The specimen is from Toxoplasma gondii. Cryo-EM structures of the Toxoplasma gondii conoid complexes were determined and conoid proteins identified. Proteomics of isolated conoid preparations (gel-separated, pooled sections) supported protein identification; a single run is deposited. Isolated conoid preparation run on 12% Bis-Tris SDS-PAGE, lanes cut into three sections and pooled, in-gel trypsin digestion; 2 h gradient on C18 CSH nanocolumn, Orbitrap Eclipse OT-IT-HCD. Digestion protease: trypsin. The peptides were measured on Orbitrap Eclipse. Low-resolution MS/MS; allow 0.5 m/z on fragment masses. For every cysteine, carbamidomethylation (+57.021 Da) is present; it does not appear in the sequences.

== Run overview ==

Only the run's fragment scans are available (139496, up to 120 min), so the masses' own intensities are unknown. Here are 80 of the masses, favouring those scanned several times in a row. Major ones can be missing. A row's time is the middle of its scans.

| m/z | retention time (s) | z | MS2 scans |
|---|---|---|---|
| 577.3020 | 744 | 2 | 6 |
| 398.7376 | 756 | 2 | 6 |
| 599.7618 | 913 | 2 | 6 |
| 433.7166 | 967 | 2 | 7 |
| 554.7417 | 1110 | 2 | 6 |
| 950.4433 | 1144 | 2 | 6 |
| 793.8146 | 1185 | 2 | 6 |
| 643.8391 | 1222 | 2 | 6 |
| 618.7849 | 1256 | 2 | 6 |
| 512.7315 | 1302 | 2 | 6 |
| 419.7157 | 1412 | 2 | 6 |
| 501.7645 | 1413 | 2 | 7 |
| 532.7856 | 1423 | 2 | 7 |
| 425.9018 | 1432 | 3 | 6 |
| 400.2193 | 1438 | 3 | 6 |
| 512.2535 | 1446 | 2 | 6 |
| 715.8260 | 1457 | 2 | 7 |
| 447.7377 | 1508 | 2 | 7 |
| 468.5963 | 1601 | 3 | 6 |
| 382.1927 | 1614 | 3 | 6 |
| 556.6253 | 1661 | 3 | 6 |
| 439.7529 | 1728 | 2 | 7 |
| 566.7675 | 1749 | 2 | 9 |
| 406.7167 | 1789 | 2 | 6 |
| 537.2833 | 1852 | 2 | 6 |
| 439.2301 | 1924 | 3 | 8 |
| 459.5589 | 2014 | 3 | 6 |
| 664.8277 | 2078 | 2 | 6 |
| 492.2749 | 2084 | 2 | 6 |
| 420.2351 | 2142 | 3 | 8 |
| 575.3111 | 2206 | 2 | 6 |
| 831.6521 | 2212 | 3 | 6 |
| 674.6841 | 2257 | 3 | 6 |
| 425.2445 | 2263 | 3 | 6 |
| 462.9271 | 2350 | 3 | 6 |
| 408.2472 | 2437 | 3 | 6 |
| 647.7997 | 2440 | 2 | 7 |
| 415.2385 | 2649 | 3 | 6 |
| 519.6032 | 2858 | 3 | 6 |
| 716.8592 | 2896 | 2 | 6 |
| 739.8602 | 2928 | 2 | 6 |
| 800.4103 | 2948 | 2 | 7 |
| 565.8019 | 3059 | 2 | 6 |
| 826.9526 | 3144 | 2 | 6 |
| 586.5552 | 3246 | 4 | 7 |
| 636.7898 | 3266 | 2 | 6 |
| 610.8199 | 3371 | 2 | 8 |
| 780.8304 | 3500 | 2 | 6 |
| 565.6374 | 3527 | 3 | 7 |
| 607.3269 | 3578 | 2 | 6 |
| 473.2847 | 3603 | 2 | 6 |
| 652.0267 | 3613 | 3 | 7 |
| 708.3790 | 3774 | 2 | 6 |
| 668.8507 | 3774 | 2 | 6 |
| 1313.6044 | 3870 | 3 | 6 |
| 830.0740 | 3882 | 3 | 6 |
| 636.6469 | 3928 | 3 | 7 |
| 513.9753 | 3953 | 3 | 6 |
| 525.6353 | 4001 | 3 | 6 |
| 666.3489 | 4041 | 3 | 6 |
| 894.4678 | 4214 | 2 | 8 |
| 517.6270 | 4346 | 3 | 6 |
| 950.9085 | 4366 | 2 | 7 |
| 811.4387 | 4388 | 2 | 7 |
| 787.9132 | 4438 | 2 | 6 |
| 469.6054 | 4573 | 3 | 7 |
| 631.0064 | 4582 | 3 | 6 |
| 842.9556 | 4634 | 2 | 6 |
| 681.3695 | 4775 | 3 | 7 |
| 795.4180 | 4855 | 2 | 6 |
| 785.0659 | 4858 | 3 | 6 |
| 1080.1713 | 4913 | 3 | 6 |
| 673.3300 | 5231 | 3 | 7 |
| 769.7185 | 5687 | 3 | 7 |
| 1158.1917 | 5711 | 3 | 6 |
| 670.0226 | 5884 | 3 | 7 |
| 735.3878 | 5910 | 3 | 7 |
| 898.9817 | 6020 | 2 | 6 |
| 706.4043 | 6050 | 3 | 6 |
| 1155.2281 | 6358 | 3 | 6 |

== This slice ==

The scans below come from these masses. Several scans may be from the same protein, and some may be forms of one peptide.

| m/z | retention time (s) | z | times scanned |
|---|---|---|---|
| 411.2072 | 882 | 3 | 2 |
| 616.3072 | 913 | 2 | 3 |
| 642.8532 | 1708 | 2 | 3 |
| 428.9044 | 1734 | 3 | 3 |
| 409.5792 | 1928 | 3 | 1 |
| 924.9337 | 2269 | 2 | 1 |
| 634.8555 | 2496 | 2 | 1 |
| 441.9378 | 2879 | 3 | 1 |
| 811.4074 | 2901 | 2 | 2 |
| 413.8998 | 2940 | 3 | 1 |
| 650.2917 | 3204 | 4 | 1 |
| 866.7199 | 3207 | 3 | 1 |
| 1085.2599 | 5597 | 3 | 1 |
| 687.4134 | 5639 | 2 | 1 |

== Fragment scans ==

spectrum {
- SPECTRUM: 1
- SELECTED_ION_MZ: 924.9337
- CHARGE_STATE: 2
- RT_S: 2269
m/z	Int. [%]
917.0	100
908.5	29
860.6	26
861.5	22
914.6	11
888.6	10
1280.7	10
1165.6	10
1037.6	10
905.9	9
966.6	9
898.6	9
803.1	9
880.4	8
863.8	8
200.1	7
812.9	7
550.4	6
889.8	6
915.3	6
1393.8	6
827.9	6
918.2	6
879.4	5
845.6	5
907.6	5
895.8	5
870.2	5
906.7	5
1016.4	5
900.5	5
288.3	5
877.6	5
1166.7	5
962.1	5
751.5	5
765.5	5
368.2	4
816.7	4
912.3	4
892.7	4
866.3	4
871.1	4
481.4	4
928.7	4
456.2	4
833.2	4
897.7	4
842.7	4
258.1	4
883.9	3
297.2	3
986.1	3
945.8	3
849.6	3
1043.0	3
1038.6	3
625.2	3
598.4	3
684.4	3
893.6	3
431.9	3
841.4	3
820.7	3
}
Sequence: AQAGGALDGAASDVDSASSAK
Certainty: good
Protein: RNA helicase (TGME49_253090, S8FAP9)
What each peak is: 1280.7 y_14, 1165.6 y_13, 1037.6 y_11, 966.6 y_10, 880.4 y_20-H2O(2+), 550.4 y_6, 1393.8 y_15, 879.4 y_9, 288.3 y_3-NH3, 368.2 b_5-NH3, 456.2 b_6, 1038.6 y_11+i, 684.4 b_8

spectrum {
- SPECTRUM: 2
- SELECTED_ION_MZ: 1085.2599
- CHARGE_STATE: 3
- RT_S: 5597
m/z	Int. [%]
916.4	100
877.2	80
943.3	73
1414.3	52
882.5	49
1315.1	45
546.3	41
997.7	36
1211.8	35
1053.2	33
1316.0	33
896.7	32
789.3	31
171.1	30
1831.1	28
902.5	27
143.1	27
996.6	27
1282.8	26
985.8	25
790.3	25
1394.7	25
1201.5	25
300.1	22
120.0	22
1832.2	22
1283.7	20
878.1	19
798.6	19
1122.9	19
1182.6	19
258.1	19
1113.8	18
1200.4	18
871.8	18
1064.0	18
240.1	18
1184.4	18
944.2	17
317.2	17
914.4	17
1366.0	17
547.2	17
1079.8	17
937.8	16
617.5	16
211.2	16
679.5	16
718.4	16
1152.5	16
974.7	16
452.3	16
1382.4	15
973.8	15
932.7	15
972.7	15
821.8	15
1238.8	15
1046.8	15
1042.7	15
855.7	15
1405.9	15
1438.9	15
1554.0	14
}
Sequence: GIEQPTPIQM[+15.9949]QAIPLLLGGQHLLATAPTGSGK
Certainty: good
Protein: RNA helicase (TGME49_253090, S8FAP9)
What each peak is: 916.4 y_19(2+), 877.2 y_26(3+), 943.3 y_28(3+), 1414.3 y_28(2+), 1315.1 y_26(2+), 546.3 y_6, 789.3 y_9, 171.1 b_2, 1831.1 y_19, 902.5 y_10, 143.1 a_2, 985.8 y_29(3+), 1394.7 y_15, 300.1 b_3, 1832.2 y_19+i, 547.2 y_6+i, 718.4 y_8, 1152.5 y_12, 972.7 y_20(2+), 1042.7 b_20-H2O(2+)

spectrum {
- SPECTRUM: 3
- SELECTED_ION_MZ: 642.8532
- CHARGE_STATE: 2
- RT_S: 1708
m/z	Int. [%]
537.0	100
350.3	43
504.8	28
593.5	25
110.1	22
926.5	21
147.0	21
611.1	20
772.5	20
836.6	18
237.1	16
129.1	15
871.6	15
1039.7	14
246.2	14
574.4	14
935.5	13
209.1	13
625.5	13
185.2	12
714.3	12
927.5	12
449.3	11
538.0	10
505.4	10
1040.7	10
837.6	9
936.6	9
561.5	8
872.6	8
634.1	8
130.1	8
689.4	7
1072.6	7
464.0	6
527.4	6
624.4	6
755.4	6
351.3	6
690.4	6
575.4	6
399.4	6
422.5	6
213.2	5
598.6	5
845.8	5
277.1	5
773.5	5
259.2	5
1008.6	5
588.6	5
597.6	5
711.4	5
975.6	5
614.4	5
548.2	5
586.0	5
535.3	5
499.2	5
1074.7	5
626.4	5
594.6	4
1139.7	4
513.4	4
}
Sequence: VLHVM[+15.9949]DSQLVK
Certainty: firm
Protein: Uncharacterized protein (TGME49_221510, A0A125YPT9)
What each peak is: 537.0 y_9(2+), 350.3 b_3, 593.5 y_10(2+), 110.1 imm H, 926.5 b_8, 147.0 y_1, 836.6 y_7, 129.1 y_1-H2O, 1039.7 b_9, 246.2 y_2, 574.4 y_5, 935.5 y_8, 185.2 a_2, 927.5 b_8+i, 449.3 b_4, 1040.7 b_9+i, 837.6 y_7+i, 936.6 y_8+i, 634.1 p-H2O(2+), 689.4 y_6, 1072.6 y_9, 351.3 b_3+i, 575.4 y_5+i, 213.2 b_2, 711.4 b_6

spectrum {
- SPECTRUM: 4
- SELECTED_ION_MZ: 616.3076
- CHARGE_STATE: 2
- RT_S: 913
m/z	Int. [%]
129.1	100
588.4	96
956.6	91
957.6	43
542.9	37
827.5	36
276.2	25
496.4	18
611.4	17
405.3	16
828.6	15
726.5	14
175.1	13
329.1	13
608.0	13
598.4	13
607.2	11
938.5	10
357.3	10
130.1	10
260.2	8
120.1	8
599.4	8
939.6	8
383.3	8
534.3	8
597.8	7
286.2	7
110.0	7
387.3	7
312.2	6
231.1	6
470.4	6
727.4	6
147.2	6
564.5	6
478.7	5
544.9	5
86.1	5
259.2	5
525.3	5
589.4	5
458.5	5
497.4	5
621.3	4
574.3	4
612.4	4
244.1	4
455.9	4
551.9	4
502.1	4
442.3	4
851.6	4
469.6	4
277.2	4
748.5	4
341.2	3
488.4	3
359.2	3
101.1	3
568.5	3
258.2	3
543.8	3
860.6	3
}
Sequence: FKETDDLAHR
Certainty: firm
Protein: Uncharacterized protein (TGME49_221510, A0A125YPT9)
What each peak is: 956.6 y_8, 957.6 y_8+i, 542.9 y_9(2+), 827.5 y_7, 276.2 b_2, 496.4 y_4, 611.4 y_5, 405.3 b_3, 828.6 y_7+i, 726.5 y_6, 175.1 y_1, 607.2 p-H2O(2+), 938.5 y_8-H2O, 383.3 y_3, 387.3 b_3-H2O, 312.2 y_2, 727.4 y_6+i, 86.1 imm L/I, 259.2 b_2-NH3, 497.4 y_4+i, 621.3 b_5, 612.4 y_5+i, 488.4 b_4-H2O, 258.2 b_2-H2O

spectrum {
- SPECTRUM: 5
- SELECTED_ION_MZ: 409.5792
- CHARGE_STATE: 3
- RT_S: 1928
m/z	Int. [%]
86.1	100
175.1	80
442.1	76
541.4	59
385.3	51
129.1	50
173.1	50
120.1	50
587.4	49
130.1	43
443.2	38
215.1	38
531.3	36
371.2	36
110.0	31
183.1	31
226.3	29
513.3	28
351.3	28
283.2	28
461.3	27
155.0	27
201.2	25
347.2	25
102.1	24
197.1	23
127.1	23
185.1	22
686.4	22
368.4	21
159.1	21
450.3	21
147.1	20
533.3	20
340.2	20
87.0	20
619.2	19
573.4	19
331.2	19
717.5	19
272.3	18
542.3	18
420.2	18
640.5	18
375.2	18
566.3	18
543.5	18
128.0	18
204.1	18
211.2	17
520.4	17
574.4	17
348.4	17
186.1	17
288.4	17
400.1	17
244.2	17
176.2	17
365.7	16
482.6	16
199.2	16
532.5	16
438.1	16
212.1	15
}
Sequence: RVDAVVTTPLR
Certainty: firm
Protein: RNA helicase (TGME49_253090, S8FAP9)
What each peak is: 86.1 imm L/I, 175.1 y_1, 442.1 b_4, 541.4 b_5, 385.3 y_3, 129.1 a_1, 587.4 y_5, 371.2 b_3, 686.4 y_6, 542.3 b_5+i, 640.5 b_6

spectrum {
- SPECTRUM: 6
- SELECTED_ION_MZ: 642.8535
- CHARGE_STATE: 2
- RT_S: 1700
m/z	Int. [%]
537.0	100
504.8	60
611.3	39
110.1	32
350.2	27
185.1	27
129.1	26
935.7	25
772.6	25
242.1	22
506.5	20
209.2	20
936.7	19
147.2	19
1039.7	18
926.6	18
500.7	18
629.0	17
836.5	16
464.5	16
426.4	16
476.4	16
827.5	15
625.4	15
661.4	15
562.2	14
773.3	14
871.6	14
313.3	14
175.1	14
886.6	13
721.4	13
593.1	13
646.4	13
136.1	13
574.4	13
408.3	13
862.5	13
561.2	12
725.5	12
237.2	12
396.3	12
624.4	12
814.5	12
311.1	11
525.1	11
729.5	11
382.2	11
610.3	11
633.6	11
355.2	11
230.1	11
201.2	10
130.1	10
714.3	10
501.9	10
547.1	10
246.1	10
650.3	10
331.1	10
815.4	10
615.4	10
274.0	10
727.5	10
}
The same precursor as scan 3 and at about the same time. Recurring here: that scan's b_8, b_9, y_1, y_2, y_5, y_7, y_8 and y_9(2+).
Sequence: VLHVM[+15.9949]DSQLVK
Certainty: firm
Protein: Uncharacterized protein (TGME49_221510, A0A125YPT9)
What each peak is: 537.0 y_9(2+), 110.1 imm H, 350.2 b_3, 185.1 a_2, 935.7 y_8, 147.2 y_1, 1039.7 b_9, 926.6 b_8, 836.5 y_7, 574.4 y_5, 246.1 y_2

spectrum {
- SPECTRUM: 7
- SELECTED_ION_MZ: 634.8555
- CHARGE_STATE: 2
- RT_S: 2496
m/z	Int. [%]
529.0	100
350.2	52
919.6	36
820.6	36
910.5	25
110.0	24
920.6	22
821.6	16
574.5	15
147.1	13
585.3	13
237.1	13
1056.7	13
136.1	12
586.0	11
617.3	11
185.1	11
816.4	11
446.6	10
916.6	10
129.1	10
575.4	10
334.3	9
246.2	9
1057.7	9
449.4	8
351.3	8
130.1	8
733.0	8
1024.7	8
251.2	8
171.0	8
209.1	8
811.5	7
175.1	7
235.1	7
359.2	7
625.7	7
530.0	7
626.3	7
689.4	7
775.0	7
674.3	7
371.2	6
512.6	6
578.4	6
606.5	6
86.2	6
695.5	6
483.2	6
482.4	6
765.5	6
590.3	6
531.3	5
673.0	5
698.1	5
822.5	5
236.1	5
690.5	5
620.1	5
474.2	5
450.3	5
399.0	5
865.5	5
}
Against scan 3, this peptide measures about 16.00 Da lighter. The peaks in common include that scan's b_3, b_4, y_1, y_2, y_5 and y_6. Shifted by that mass: that scan's b_6 to 695.5, b_8 to 910.5, y_7 to 820.6, y_8 to 919.6, y_9 to 1056.7.
Sequence: VLHVMDSQLVK
Certainty: firm
Protein: Uncharacterized protein (TGME49_221510, A0A125YPT9)
What each peak is: 529.0 y_9(2+), 350.2 b_3, 919.6 y_8, 820.6 y_7, 910.5 b_8, 110.0 imm H, 920.6 y_8+i, 821.6 y_7+i, 574.5 y_5, 147.1 y_1, 585.3 y_10(2+), 1056.7 y_9, 129.1 y_1-H2O, 246.2 y_2, 1057.7 y_9+i, 449.4 b_4, 351.3 b_3+i, 689.4 y_6, 86.2 imm L/I, 695.5 b_6

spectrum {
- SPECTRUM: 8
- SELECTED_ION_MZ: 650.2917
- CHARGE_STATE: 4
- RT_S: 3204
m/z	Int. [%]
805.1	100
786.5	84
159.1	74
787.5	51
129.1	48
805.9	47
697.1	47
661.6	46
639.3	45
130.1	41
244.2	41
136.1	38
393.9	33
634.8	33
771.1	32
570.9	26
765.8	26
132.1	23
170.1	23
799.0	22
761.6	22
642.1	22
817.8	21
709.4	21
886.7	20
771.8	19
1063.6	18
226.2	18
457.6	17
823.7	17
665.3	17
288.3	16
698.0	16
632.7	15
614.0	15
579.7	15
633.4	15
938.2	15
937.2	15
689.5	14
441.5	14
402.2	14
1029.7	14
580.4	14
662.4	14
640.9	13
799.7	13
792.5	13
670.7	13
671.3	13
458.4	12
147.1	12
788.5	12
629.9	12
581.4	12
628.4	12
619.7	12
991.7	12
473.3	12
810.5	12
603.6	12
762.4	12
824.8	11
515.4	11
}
Sequence: WTWDHTYSEAYEDKPSAEASPK
Certainty: firm
Protein: Uncharacterized protein (TGME49_221510, A0A125YPT9)
What each peak is: 805.1 y_15(2+), 786.5 y_8, 159.1 imm W, 787.5 y_8+i, 129.1 y_1-H2O, 697.1 y_13(2+), 661.6 y_12(2+), 639.3 b_10(2+), 244.2 y_2, 136.1 imm Y, 393.9 y_8(2+), 771.1 y_20(3+), 761.6 y_14(2+), 886.7 y_16(2+), 226.2 y_2-H2O, 288.3 b_2, 579.7 y_11(2+), 937.2 y_17(2+), 689.5 y_7, 441.5 y_12(3+), 402.2 y_4, 1029.7 y_10, 671.3 y_7-H2O, 147.1 y_1, 515.4 y_10(2+)

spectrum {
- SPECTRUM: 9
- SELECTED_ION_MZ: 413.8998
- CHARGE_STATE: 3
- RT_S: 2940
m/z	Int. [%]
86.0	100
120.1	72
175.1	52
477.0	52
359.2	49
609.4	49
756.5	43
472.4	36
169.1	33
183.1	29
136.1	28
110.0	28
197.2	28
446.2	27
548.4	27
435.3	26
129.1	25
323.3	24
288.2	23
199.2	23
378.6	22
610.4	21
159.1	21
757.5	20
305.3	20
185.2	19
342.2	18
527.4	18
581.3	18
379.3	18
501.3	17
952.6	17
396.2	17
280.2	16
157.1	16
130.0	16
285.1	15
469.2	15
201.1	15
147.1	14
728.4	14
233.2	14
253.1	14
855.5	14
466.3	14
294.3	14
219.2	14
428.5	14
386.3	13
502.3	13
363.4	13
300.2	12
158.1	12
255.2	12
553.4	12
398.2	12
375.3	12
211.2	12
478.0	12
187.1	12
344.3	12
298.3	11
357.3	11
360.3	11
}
Sequence: VSTPVFHLPSR
Certainty: firm
Protein: RNA helicase (TGME49_253090, S8FAP9)
What each peak is: 86.0 imm L/I, 120.1 imm F, 175.1 y_1, 477.0 y_8(2+), 359.2 y_3, 609.4 y_5, 756.5 y_6, 472.4 y_4, 169.1 b_2-H2O, 110.0 imm H, 288.2 b_3, 610.4 y_5+i, 159.1 a_2, 757.5 y_6+i, 305.3 y_5(2+), 342.2 y_3-NH3, 527.4 y_9(2+), 952.6 y_8, 157.1 y_1-H2O, 855.5 y_7, 466.3 b_5-H2O, 428.5 y_7(2+), 187.1 b_2, 357.3 a_4, 360.3 y_3+i

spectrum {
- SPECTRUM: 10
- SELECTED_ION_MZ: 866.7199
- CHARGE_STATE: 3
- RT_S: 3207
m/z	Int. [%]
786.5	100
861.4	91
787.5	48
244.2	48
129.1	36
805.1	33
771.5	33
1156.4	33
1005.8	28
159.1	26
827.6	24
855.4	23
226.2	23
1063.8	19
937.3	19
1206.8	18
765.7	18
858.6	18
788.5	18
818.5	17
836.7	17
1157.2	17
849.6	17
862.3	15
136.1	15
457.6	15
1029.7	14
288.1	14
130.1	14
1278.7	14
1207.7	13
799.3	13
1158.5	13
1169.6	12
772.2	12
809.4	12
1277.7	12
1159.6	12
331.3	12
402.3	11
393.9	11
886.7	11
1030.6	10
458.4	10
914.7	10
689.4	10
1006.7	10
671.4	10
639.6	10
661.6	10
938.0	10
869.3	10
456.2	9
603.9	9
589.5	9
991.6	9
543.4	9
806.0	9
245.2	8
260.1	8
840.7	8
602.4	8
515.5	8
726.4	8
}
Same neutral mass as scan 8, in a different charge state and at about the same time. Shared peaks include scan 8's y_7, y_8, y_8(2+), y_10, y_10(2+), y_12(2+), y_16(2+) and y_17(2+).
Sequence: WTWDHTYSEAYEDKPSAEASPK
Certainty: firm
Protein: Uncharacterized protein (TGME49_221510, A0A125YPT9)
What each peak is: 786.5 y_8, 787.5 y_8+i, 244.2 y_2, 805.1 y_15(2+) or y_21(3+), 1156.4 y_20(2+), 1005.8 y_18(2+), 827.6 b_6, 937.3 y_17(2+), 1206.8 y_21(2+) or b_9, 818.5 b_21(3+), 136.1 imm Y, 1029.7 y_10, 288.1 b_2, 809.4 b_6-H2O, 1277.7 b_10, 331.3 y_3, 402.3 y_4, 393.9 y_8(2+), 886.7 y_16(2+), 1030.6 y_10+i, 914.7 y_9, 689.4 y_7, 639.6 b_10(2+), 661.6 y_12(2+), 603.9 b_9(2+), 589.5 b_4, 602.4 y_6, 515.5 y_10(2+), 726.4 b_5

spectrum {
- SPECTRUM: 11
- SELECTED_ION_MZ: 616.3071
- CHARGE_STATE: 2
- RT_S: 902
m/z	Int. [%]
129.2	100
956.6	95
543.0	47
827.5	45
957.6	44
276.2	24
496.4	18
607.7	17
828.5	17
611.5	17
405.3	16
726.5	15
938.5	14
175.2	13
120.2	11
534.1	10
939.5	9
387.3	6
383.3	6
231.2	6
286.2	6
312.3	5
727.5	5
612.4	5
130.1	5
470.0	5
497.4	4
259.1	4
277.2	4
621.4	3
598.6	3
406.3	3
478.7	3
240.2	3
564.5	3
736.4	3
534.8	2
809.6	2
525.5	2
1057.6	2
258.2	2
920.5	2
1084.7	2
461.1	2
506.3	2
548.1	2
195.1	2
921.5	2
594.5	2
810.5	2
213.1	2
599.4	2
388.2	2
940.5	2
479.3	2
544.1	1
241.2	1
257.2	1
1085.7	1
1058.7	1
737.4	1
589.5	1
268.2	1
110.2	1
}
The same precursor as scan 4 and at about the same time. Recurring here: scan 4's y_2, y_3, y_4, y_5, y_6, y_7, y_8 and y_9(2+).
Sequence: FKETDDLAHR
Certainty: firm
Protein: Uncharacterized protein (TGME49_221510, A0A125YPT9)
What each peak is: 956.6 y_8, 543.0 y_9(2+), 827.5 y_7, 957.6 y_8+i, 276.2 b_2, 496.4 y_4, 607.7 p-H2O(2+), 828.5 y_7+i, 611.5 y_5, 405.3 b_3, 726.5 y_6, 938.5 y_8-H2O, 175.2 y_1, 534.1 y_9-H2O(2+), 387.3 b_3-H2O, 383.3 y_3, 312.3 y_2, 727.5 y_6+i, 612.4 y_5+i, 497.4 y_4+i, 259.1 b_2-NH3, 621.4 b_5, 406.3 b_3+i, 478.7 y_8(2+), 736.4 b_6, 809.6 y_7-H2O, 1057.6 b_9, 258.2 b_2-H2O, 920.5 b_8, 1058.7 b_9+i, 737.4 b_6+i, 110.2 imm H

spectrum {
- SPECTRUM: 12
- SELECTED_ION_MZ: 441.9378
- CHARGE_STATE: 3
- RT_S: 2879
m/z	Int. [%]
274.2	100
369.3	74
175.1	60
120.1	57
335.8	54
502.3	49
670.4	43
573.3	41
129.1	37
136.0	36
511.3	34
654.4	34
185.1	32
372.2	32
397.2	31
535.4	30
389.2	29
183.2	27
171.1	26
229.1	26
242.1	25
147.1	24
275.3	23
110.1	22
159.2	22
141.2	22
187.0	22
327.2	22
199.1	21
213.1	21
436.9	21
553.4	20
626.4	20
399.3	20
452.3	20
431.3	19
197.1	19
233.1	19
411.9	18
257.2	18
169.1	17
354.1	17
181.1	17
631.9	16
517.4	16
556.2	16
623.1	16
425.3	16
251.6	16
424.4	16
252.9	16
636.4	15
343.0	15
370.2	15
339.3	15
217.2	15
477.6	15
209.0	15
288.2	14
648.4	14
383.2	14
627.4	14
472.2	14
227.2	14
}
Sequence: KPILTTPAIDVR
Certainty: firm
Protein: RNA helicase (TGME49_253090, S8FAP9)
What each peak is: 274.2 y_2, 175.1 y_1, 335.8 y_6(2+), 502.3 y_4, 670.4 y_6, 573.3 y_5, 654.4 b_6, 535.4 b_5-H2O, 389.2 y_3, 436.9 y_8(2+), 553.4 b_5, 452.3 b_4, 411.9 b_8(2+), 257.2 y_2-NH3, 636.4 b_6-H2O, 339.3 b_3

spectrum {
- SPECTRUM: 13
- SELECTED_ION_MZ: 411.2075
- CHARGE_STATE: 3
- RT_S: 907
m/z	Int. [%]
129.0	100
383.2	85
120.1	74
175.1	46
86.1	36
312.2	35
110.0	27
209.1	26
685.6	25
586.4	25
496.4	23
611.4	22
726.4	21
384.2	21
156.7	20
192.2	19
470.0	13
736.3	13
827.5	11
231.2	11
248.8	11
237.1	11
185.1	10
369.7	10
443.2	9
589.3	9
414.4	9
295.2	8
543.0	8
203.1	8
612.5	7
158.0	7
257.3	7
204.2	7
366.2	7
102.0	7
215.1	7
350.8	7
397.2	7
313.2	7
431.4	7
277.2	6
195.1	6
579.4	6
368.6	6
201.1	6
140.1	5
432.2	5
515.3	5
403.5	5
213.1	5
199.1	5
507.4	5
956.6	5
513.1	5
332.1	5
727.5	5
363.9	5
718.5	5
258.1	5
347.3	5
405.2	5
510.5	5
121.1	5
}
The same neutral mass as scan 4, in a different charge state and at about the same time. Recurring here: that scan's y_2, y_3, y_4, y_5, y_6, y_7, y_8 and y_9(2+).
Sequence: FKETDDLAHR
Certainty: firm
Protein: Uncharacterized protein (TGME49_221510, A0A125YPT9)
What each peak is: 383.2 y_3, 120.1 imm F, 175.1 y_1, 86.1 imm L/I, 312.2 y_2, 110.0 imm H, 496.4 y_4, 611.4 y_5, 726.4 y_6, 384.2 y_3+i, 156.7 y_2(2+), 192.2 y_3(2+), 470.0 y_8-H2O(2+), 736.3 b_6, 827.5 y_7, 248.8 y_4(2+), 414.4 y_7(2+), 295.2 y_2-NH3, 543.0 y_9(2+), 203.1 b_3(2+), 612.5 y_5+i, 368.6 b_6(2+), 956.6 y_8, 727.5 y_6+i, 363.9 y_6(2+)

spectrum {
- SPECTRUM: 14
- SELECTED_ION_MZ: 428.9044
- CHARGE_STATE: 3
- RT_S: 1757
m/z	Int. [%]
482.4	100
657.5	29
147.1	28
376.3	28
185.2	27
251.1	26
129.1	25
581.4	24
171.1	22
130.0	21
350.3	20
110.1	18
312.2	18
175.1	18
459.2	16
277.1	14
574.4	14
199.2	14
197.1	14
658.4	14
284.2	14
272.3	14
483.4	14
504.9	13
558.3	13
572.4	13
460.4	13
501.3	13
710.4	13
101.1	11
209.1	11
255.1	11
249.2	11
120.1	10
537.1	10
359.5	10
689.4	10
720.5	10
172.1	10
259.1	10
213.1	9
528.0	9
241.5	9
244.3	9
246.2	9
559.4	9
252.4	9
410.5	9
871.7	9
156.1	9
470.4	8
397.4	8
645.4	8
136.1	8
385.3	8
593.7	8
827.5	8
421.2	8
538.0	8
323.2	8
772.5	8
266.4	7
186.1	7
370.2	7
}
The same neutral mass as scan 3, at another charge. Shared peaks include that scan's b_2, b_3, y_1, y_2, y_5, y_6, y_9(2+) and y_10(2+).
Sequence: VLHVM[+15.9949]DSQLVK
Certainty: firm
Protein: Uncharacterized protein (TGME49_221510, A0A125YPT9)
What each peak is: 147.1 y_1, 185.2 a_2, 350.3 b_3, 110.1 imm H, 574.4 y_5, 537.1 y_9(2+), 359.5 y_3, 689.4 y_6, 213.1 b_2, 246.2 y_2, 593.7 y_10(2+)

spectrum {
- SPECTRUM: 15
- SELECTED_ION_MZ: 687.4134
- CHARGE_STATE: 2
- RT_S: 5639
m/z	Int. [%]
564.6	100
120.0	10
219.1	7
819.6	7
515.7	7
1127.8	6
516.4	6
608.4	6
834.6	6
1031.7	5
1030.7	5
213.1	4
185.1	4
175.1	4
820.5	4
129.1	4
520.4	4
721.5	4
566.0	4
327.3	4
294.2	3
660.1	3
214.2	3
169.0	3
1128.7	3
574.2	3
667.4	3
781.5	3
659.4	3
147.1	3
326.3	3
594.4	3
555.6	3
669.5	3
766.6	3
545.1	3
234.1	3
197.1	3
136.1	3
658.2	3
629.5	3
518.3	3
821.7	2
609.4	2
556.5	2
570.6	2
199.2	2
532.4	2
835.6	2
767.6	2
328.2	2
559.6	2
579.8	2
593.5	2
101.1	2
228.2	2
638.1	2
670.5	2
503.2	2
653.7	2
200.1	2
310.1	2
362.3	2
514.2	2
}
Sequence: FVPPVLIFVQSK
Certainty: firm
Protein: RNA helicase (TGME49_253090, S8FAP9)
What each peak is: 564.6 y_10(2+), 1127.8 y_10, 608.4 y_5, 834.6 y_7, 1030.7 y_9, 721.5 y_6, 1128.7 y_10+i, 147.1 y_1, 326.3 b_3-H2O, 766.6 b_7, 234.1 y_2, 609.4 y_5+i, 835.6 y_7+i, 362.3 y_3

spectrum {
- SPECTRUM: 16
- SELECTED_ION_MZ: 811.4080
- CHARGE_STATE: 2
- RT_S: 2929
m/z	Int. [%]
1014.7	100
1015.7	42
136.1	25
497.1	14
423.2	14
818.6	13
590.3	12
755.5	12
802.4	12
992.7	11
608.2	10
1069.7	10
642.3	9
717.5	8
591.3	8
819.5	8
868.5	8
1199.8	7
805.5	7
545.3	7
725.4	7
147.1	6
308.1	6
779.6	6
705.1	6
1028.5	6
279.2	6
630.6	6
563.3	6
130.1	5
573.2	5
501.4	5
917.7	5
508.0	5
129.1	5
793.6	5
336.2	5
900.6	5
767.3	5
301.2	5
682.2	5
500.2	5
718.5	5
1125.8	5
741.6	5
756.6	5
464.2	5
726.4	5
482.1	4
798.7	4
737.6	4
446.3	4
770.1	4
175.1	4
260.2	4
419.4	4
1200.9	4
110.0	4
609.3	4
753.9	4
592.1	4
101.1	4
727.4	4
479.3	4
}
Sequence: SGYDGQPVTSEQLIK
Certainty: firm
Protein: Uncharacterized protein (TGME49_221510, A0A125YPT9)
What each peak is: 1014.7 y_9, 1015.7 y_9+i, 136.1 imm Y, 423.2 b_4, 818.6 y_7, 590.3 b_6-H2O, 802.4 p-H2O(2+), 992.7 b_10, 608.2 b_6, 717.5 y_6, 819.5 y_7+i, 1199.8 y_11, 147.1 y_1, 308.1 b_3, 630.6 y_5, 130.1 y_1-NH3, 501.4 y_4, 917.7 y_8, 508.0 y_9(2+), 129.1 y_1-H2O, 900.6 y_8-NH3, 718.5 y_6+i, 1125.8 y_10-NH3, 260.2 y_2, 1200.9 y_11+i, 609.3 b_6+i

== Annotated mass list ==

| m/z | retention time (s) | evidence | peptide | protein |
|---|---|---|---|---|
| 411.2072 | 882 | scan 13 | FKETDDLAHR | Uncharacterized protein (A0A125YPT9) |
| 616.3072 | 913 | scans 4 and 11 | FKETDDLAHR | Uncharacterized protein (A0A125YPT9) |
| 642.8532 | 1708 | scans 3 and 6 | VLHVM[+15.9949]DSQLVK | Uncharacterized protein (A0A125YPT9) |
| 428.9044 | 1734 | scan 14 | VLHVM[+15.9949]DSQLVK | Uncharacterized protein (A0A125YPT9) |
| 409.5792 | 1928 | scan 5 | RVDAVVTTPLR | RNA helicase (S8FAP9) |
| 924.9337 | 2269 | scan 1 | AQAGGALDGAASDVDSASSAK | RNA helicase (S8FAP9) |
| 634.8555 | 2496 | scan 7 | VLHVMDSQLVK | Uncharacterized protein (A0A125YPT9) |
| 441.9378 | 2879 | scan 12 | KPILTTPAIDVR | RNA helicase (S8FAP9) |
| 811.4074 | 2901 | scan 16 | SGYDGQPVTSEQLIK | Uncharacterized protein (A0A125YPT9) |
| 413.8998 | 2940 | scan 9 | VSTPVFHLPSR | RNA helicase (S8FAP9) |
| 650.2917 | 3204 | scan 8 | WTWDHTYSEAYEDKPSAEASPK | Uncharacterized protein (A0A125YPT9) |
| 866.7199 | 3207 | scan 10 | WTWDHTYSEAYEDKPSAEASPK | Uncharacterized protein (A0A125YPT9) |
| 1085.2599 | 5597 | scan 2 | GIEQPTPIQM[+15.9949]QAIPLLLGGQHLLATAPTGSGK | RNA helicase (S8FAP9) |
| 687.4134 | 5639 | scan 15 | FVPPVLIFVQSK | RNA helicase (S8FAP9) |

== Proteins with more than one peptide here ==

- Scans 1, 2, 5, 9, 12 and 15: 6 peptides of RNA helicase (TGME49_253090, S8FAP9). These scans cover residues 504-514, 563-583, 695-726, 795-805, 917-928 and 1071-1082 of its 1109 residues.
- Scans 3, 4, 6, 7, 8, 10, 11, 13, 14 and 16: 4 peptides of Uncharacterized protein (TGME49_221510, A0A125YPT9). These scans cover residues 41-55, 77-97 and 136-157 of its 159 residues.